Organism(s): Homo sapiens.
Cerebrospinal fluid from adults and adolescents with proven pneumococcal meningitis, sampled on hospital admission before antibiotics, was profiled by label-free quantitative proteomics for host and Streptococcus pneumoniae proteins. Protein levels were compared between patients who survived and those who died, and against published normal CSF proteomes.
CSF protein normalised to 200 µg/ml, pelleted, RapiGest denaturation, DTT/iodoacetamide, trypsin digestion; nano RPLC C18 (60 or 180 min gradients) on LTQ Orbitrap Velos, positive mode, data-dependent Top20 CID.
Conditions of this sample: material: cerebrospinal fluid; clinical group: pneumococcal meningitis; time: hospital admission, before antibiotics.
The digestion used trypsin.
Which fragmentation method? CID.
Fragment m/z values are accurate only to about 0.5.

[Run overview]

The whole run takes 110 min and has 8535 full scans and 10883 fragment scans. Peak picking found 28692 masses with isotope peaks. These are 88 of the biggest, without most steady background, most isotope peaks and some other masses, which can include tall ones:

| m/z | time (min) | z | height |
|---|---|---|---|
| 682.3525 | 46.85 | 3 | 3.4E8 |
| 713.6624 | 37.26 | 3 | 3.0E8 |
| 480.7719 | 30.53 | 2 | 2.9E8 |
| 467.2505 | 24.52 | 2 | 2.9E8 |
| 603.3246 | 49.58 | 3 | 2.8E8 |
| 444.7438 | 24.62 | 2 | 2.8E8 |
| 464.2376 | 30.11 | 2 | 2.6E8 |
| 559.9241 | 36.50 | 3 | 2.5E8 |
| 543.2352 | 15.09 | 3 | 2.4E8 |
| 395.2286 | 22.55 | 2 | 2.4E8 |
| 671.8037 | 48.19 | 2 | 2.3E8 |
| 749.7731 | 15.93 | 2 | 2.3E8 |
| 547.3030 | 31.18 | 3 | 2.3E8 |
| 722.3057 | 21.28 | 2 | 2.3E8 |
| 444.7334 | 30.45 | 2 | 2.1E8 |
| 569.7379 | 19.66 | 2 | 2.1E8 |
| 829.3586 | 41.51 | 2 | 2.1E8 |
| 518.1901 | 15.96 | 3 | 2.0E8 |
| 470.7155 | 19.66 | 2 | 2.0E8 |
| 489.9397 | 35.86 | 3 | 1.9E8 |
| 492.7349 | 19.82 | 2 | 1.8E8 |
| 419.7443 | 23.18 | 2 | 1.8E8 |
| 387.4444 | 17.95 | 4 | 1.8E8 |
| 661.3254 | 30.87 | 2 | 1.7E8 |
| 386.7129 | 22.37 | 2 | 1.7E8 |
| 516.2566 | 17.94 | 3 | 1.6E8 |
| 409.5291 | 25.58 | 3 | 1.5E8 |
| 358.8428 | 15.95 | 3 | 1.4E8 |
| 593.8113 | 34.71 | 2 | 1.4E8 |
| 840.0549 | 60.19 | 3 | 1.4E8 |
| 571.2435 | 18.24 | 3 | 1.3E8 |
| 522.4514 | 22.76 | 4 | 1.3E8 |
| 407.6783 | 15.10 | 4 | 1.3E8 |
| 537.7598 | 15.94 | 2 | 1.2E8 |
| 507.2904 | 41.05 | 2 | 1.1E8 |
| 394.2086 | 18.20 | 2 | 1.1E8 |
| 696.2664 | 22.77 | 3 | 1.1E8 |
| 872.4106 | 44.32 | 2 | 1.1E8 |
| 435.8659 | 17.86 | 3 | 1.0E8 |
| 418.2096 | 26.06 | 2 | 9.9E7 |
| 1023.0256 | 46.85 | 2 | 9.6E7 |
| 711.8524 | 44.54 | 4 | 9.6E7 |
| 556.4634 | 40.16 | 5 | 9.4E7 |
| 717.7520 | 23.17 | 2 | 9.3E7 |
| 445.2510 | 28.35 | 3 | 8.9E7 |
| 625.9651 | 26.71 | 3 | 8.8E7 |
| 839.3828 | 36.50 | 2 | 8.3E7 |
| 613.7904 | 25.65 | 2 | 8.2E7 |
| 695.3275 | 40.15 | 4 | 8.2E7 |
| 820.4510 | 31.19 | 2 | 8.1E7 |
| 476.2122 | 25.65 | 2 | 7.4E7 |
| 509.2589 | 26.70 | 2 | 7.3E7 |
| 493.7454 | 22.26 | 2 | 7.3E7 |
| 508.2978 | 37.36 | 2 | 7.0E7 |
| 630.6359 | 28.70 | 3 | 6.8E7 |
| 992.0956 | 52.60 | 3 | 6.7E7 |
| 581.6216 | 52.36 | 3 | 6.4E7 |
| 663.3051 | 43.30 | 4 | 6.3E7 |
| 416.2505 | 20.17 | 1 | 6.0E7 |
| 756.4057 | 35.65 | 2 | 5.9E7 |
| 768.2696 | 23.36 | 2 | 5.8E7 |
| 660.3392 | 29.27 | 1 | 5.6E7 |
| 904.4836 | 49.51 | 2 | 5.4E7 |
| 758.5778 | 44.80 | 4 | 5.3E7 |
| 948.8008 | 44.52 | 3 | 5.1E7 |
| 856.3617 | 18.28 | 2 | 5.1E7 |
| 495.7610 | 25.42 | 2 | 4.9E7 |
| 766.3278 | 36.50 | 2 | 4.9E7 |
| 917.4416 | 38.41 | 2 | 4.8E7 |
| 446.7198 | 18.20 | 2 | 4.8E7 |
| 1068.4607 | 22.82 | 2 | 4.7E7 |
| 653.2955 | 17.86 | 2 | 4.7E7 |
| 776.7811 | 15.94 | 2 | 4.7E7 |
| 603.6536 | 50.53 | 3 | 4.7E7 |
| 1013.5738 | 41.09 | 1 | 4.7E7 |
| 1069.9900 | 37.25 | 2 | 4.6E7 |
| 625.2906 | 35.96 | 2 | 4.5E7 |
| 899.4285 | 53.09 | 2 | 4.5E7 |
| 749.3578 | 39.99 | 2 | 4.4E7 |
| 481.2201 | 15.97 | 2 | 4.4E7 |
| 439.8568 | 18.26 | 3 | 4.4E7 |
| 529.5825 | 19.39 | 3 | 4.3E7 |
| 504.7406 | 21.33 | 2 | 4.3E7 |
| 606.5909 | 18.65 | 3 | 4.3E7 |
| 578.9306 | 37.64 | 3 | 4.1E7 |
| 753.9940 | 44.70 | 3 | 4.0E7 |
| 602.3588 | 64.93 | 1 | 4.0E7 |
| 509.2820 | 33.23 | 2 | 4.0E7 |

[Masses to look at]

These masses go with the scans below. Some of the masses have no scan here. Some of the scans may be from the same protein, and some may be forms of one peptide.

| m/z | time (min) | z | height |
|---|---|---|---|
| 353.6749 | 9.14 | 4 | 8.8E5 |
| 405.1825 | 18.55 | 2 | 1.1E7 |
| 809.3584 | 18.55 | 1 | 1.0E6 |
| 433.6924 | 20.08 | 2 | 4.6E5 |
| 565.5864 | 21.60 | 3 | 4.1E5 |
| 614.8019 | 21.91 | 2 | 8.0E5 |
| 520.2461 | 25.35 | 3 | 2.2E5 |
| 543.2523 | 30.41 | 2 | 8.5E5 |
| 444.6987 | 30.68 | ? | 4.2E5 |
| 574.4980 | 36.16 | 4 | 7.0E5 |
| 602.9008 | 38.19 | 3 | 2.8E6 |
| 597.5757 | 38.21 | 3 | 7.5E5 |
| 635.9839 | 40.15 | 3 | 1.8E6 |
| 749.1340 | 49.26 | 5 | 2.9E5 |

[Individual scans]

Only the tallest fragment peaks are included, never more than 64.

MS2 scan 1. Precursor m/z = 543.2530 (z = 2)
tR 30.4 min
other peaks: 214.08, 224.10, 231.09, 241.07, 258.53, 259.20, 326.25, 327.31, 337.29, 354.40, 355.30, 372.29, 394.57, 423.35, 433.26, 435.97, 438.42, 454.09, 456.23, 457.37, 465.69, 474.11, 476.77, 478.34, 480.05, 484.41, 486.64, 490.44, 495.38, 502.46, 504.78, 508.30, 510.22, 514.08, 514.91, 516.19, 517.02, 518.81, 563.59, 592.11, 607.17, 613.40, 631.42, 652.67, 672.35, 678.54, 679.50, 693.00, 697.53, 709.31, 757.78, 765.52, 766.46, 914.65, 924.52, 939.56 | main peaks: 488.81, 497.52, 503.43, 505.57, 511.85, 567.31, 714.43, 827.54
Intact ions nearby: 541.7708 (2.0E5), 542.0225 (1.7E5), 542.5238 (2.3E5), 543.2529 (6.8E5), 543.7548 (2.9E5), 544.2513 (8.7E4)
Best hit: [Carbamidomethyl]-NSLFEYQK
Confidence: tentative
From: Fibrinogen alpha chain (FGA, P02671), if the peptide is right
Interpreted peaks: 231.09 a2; 241.07 b2-18; 259.20 b2; 354.40 b3-18; 372.29 b3; 438.42 y3; 567.31 y4; 631.42 b5-17; 714.43 y5; 827.54 y6; 914.65 y7; 939.56 b7

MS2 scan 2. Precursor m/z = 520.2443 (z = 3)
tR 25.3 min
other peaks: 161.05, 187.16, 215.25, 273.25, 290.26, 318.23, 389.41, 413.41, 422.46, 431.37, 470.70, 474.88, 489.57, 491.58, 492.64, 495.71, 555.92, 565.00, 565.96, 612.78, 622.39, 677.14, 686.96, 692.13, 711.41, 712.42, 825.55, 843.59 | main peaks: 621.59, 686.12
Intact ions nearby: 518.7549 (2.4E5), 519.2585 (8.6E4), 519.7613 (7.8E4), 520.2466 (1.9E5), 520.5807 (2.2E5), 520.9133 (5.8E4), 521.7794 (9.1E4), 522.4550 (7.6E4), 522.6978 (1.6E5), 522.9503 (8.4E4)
Best hit: [Carbamidomethyl]-MELERPGGNEITR
Confidence: speculative
From: Fibrinogen alpha chain (FGA, P02671), if the peptide is right
Interpreted peaks: 161.05 a1; 290.26 a2; 318.23 b2; 422.46 y8^2; 565.00 y10^2; 621.59 y11^2; 677.14 y12-18^2; 686.12 y12^2; 825.55 y8-18

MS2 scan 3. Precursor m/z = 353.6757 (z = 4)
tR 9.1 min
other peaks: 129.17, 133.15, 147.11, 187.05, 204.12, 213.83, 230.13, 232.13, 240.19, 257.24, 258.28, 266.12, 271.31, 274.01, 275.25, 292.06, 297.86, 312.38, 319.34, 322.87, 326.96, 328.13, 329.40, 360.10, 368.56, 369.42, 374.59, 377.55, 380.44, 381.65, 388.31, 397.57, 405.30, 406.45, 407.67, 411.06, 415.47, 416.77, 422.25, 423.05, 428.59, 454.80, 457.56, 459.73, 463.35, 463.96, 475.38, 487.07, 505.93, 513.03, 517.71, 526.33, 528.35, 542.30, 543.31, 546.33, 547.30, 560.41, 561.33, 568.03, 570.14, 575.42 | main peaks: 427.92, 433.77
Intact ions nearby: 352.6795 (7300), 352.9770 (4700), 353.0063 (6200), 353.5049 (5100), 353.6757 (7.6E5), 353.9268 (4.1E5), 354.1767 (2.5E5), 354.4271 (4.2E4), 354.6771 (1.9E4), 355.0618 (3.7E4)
Best hit: none found

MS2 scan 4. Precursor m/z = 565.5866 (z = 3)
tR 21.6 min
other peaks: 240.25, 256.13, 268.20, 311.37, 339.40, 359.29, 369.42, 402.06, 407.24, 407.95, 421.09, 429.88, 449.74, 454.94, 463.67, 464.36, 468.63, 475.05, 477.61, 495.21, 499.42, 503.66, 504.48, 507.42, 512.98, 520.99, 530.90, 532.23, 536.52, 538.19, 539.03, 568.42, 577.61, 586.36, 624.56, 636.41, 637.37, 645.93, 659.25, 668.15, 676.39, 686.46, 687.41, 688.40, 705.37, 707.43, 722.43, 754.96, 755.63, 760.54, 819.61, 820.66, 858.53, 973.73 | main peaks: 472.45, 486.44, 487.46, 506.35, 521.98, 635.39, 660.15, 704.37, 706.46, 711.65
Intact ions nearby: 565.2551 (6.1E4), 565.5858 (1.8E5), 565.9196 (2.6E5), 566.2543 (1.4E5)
Best hit: [Carbamidomethyl]-ESSSHHPGIAEFPSR
Confidence: fair
Other possibilities: E[Carbamidomethyl]SSSHHPGIAEFPSR, speculative
Positional isomers that this scan does not fully resolve.
From: Fibrinogen alpha chain (FGA, P02671)
Interpreted peaks for the first candidate: 256.13 b2-18; 359.29 y3; 429.88 b8-18^2 or y8-18^2; 486.44 b9-18^2; 487.46 y9^2; 506.35 y4; 507.42 y4 13C; 521.98 b10-18^2; 530.90 b10^2; 586.36 b11-18^2; 624.56 y11^2; 635.39 y5; 636.41 y5 13C; 660.15 b12-18^2; 668.15 y12^2; 704.37 b6-18; 705.37 b6-18 13C; 706.46 y6; 707.43 y6 13C; 711.65 y13^2; 722.43 b6; 754.96 y14^2

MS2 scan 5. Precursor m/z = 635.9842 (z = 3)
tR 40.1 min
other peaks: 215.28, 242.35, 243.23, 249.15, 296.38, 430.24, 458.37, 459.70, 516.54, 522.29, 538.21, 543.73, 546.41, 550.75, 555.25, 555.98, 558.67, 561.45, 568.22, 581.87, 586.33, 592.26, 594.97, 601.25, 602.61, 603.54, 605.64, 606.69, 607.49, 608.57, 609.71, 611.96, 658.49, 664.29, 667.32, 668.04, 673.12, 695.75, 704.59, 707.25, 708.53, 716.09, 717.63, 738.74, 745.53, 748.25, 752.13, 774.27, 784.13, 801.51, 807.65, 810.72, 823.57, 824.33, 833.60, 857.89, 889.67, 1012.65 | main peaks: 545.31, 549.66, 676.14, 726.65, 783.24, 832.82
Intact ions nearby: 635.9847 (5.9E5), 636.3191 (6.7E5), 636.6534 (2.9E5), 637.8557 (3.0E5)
Best hit: M[Oxidation]TNINDGLLRGISMLNK
Confidence: tentative
From: Inter-alpha-trypsin inhibitor heavy chain H3 (ITIH3, Q06033), if the peptide is right
Interpreted peaks: 249.15 b2; 516.54 y9^2; 601.25 b11^2 or y11^2; 716.09 y13^2; 745.53 y7-17 or b7-17; 823.57 b15^2

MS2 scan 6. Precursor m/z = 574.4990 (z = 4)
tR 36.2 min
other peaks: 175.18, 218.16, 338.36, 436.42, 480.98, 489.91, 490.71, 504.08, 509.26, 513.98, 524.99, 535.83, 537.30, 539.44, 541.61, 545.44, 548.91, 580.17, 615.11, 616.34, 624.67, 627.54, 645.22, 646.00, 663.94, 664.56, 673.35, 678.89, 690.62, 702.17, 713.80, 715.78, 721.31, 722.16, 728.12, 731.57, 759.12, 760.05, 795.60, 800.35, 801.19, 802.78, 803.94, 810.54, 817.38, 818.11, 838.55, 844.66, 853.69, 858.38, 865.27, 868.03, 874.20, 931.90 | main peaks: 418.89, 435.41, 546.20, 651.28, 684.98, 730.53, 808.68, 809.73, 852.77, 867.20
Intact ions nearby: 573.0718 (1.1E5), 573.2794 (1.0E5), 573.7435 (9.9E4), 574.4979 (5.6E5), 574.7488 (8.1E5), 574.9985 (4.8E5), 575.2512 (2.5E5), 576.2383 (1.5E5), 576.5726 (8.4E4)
Best hit: unidentified

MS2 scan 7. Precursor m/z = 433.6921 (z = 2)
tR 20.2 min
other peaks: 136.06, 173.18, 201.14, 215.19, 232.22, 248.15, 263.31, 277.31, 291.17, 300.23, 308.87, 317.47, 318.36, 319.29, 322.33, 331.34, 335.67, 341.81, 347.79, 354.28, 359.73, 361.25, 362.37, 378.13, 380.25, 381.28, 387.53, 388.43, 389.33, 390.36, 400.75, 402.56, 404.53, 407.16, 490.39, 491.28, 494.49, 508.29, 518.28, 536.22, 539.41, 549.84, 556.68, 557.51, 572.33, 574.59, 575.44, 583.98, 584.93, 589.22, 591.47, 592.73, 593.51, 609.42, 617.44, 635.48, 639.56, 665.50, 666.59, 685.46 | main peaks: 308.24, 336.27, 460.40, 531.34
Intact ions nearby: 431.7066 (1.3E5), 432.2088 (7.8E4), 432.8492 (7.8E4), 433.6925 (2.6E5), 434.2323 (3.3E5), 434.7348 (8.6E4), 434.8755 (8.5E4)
Best hit: [Carbamidomethyl]-DYAEVGR
Confidence: tentative
Other possibilities: D[Carbamidomethyl]YAEVGR, speculative
Positional isomers that this scan does not fully resolve.
From: Haptoglobin (HP, P00738)
Interpreted peaks for the first candidate: 136.06 imm(Y); 173.18 b1; 232.22 y2; 308.24 a2; 331.34 y3; 336.27 b2; 347.79 y6^2; 389.33 b3-18; 390.36 b3-18 13C; 407.16 b3; 460.40 y4; 518.28 b4-18; 531.34 y5; 536.22 b4

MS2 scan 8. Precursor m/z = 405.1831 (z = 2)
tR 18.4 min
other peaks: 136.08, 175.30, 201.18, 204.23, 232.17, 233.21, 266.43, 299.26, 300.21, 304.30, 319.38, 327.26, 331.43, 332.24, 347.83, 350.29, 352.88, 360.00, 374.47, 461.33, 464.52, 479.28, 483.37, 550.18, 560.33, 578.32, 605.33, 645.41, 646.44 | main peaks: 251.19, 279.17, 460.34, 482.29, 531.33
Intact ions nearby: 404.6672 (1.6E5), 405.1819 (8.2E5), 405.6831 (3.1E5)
Best hit: DYAEVGR
Confidence: firm
From: Haptoglobin (HP, P00738)
Interpreted peaks: 136.08 imm(Y); 232.17 y2; 251.19 a2; 279.17 b2; 331.43 y3; 347.83 y6^2; 350.29 b3; 460.34 y4; 479.28 b4; 531.33 y5; 560.33 b5-18; 578.32 b5

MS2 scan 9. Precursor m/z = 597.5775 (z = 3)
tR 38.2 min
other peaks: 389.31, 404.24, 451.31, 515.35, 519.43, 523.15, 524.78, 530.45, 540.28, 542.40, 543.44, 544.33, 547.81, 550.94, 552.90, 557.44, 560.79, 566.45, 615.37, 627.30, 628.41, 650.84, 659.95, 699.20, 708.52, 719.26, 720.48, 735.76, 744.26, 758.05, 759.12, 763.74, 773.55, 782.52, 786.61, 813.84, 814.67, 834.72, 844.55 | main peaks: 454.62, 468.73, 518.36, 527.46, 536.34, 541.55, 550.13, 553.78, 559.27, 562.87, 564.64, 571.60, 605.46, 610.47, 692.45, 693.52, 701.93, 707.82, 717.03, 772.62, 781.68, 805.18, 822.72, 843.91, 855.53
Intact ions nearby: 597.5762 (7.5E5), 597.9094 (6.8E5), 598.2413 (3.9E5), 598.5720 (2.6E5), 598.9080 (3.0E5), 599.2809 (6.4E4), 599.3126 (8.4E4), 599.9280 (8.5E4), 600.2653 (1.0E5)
Best hit: unknown

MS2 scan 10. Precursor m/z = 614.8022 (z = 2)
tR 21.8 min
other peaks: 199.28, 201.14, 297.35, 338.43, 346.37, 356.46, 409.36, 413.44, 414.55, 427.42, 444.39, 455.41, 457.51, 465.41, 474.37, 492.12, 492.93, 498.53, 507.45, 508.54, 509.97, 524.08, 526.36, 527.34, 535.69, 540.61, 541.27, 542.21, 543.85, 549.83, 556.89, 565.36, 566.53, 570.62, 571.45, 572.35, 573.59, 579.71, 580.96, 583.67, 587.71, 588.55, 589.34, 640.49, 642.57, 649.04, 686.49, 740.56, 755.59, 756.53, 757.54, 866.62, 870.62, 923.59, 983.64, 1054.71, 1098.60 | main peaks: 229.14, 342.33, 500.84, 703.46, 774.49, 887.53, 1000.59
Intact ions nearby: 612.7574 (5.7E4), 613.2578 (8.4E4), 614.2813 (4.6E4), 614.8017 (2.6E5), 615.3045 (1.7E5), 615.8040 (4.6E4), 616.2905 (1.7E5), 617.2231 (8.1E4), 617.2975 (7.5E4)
Best hit: VEIIANDQGNR
Confidence: tentative
Other possibilities: VEILANDQGNR, tentative
The sequence fits with Ile and with Leu.
From: Heat shock 70 kDa protein 1A (HSPA1A, P0DMV8) (or a close relative)
Interpreted peaks for the first candidate: 201.14 a2; 229.14 b2; 342.33 b3; 346.37 y3; 427.42 a4; 444.39 y8^2; 455.41 b4; 474.37 y4; 498.53 a5; 500.84 y9^2; 526.36 b5; 527.34 b5 13C; 565.36 y10^2; 571.45 y5-18; 589.34 y5; 640.49 b6; 703.46 y6; 755.59 b7; 774.49 y7; 866.62 b8-17; 887.53 y8; 923.59 b9-17; 983.64 y9-17; 1000.59 y9; 1054.71 b10

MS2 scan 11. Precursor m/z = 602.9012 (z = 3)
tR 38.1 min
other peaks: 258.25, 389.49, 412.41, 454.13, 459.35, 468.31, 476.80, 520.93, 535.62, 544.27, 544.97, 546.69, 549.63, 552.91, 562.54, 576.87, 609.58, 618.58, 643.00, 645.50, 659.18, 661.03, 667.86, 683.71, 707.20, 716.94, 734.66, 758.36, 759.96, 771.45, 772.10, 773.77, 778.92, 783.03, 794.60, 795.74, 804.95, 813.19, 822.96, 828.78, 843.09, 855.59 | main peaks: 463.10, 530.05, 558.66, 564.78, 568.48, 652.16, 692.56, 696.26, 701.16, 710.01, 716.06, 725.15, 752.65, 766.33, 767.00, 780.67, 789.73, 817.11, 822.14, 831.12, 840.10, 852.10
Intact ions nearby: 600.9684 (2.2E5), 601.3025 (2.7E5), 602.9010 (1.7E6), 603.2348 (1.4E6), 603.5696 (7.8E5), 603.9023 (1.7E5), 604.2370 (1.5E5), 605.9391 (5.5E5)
Best hit: not identified

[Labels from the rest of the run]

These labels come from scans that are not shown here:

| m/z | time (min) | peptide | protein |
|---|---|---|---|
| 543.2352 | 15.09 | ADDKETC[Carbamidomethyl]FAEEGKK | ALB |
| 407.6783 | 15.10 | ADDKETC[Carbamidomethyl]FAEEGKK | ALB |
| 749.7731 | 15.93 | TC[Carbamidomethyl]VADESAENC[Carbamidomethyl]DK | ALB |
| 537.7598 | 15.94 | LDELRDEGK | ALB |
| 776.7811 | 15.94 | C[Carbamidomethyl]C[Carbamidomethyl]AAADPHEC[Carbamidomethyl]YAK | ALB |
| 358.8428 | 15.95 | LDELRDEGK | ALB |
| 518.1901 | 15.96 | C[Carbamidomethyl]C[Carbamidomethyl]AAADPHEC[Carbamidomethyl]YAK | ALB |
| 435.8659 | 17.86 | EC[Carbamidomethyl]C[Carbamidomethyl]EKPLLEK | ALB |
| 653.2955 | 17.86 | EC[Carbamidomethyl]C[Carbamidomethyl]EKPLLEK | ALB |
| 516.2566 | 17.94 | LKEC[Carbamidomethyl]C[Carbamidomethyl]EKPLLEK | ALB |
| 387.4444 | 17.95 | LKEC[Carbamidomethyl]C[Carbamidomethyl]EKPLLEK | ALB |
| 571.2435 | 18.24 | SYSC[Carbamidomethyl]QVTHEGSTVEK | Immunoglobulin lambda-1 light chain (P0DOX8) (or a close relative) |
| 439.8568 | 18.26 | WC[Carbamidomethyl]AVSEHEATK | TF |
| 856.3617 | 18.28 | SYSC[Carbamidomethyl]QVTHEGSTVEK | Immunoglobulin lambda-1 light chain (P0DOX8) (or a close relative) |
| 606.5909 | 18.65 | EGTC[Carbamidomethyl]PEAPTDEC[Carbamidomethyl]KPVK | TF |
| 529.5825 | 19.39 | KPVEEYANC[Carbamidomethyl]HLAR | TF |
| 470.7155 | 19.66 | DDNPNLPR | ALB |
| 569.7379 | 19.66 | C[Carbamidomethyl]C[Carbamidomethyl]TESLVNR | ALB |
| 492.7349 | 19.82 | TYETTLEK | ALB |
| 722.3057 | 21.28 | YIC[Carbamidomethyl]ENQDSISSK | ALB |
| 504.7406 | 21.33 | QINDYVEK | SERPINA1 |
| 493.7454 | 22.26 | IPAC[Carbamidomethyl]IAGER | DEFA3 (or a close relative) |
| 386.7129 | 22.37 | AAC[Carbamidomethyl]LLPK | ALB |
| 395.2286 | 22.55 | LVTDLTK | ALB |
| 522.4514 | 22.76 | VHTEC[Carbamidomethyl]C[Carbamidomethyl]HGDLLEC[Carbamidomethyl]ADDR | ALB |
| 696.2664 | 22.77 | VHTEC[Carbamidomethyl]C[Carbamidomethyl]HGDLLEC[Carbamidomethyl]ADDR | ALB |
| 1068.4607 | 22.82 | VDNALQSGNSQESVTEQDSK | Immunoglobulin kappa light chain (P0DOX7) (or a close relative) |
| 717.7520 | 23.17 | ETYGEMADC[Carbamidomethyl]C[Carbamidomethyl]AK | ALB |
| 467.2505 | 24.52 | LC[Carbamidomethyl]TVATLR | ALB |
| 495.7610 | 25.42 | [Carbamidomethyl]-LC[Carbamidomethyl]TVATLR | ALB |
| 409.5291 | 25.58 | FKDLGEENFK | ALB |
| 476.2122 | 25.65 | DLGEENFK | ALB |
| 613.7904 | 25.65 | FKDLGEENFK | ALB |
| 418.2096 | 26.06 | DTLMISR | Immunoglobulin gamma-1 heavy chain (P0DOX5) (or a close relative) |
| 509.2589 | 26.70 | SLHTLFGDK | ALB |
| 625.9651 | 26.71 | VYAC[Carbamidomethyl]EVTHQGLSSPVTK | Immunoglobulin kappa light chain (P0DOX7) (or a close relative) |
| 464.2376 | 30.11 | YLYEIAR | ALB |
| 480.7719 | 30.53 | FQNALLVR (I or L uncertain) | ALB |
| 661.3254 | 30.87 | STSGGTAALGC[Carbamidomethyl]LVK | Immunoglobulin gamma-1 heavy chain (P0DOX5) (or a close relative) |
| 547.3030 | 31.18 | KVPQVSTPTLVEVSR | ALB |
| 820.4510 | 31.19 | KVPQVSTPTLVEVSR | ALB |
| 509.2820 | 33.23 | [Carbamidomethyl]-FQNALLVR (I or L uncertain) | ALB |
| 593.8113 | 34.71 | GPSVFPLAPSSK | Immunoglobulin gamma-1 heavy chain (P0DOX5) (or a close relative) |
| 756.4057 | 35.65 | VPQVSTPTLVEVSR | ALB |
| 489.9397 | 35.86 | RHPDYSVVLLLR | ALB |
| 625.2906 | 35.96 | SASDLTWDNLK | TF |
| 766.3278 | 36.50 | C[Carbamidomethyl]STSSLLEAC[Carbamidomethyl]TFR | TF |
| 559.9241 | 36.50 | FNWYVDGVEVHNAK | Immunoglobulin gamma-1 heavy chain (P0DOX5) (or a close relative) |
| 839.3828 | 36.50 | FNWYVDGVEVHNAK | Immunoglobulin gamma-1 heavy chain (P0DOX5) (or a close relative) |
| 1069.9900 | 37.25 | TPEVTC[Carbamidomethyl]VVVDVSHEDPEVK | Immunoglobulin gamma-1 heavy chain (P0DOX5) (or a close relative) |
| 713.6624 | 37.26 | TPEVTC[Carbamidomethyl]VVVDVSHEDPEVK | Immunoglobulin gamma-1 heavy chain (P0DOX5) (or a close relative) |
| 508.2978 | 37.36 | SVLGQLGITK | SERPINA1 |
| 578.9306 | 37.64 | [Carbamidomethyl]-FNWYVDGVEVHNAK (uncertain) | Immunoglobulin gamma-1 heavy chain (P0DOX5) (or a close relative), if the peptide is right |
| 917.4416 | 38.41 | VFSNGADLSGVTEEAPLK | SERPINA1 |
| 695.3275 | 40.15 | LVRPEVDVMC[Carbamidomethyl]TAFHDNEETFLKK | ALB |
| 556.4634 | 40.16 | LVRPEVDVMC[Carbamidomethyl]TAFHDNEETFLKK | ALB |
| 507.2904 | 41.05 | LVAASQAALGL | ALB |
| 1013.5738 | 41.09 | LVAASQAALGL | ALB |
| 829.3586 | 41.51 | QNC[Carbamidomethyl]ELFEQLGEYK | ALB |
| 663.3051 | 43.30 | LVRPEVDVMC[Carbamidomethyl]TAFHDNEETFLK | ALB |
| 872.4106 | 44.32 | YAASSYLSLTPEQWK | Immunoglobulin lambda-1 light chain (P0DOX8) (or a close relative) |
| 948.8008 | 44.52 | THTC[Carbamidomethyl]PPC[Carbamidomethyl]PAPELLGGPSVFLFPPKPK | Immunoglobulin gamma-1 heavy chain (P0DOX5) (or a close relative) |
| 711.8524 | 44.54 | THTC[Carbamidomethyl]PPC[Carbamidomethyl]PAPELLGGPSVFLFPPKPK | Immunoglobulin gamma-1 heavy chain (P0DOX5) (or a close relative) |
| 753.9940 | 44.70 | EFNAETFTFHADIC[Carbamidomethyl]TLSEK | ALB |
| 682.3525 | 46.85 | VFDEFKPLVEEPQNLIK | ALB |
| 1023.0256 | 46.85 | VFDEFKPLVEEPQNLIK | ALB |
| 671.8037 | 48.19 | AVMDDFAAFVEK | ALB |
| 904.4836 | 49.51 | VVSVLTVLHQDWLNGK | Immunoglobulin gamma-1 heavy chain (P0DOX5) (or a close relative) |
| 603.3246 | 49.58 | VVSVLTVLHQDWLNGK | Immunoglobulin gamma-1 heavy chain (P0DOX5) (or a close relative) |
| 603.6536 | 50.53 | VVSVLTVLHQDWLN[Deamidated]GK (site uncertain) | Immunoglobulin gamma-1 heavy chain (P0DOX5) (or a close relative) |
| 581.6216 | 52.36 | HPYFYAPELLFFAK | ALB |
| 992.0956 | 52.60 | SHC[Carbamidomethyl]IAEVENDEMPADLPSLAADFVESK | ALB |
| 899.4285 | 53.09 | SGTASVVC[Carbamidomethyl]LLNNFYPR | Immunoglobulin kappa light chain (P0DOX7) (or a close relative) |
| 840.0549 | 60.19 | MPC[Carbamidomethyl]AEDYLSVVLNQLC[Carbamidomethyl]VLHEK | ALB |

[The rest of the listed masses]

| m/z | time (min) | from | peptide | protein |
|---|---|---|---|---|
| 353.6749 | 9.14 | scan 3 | unknown | - |
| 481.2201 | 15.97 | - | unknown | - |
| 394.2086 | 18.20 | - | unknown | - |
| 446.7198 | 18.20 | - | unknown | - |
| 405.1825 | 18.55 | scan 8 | DYAEVGR | HP |
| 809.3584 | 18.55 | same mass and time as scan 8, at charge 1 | DYAEVGR | HP |
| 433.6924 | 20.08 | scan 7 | [Carbamidomethyl]-DYAEVGR (site uncertain) | HP |
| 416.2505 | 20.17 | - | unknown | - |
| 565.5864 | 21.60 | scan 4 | [Carbamidomethyl]-ESSSHHPGIAEFPSR (site uncertain) | FGA |
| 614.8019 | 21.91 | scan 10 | VEIIANDQGNR (I or L uncertain) | HSPA1A (or a close relative) |
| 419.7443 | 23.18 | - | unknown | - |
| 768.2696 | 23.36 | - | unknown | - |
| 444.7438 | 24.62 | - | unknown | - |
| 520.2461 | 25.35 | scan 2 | [Carbamidomethyl]-MELERPGGNEITR (only a guess) | FGA, if the peptide is right |
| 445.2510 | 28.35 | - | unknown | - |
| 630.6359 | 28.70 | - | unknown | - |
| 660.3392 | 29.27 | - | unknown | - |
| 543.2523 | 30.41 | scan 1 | [Carbamidomethyl]-NSLFEYQK (uncertain) | FGA, if the peptide is right |
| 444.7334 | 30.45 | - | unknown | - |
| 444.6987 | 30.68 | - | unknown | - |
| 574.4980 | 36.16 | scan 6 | unknown | - |
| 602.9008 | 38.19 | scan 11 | unknown | - |
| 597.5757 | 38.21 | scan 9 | unknown | - |
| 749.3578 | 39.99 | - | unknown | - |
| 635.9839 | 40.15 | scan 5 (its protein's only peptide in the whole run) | M[Oxidation]TNINDGLLRGISMLNK (uncertain) | ITIH3, if the peptide is right (rests on one peptide) |
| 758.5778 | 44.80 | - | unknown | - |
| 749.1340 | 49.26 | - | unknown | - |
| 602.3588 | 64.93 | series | probably an ethoxylated polymer, one of a series 44.026 Da apart in neutral mass | - |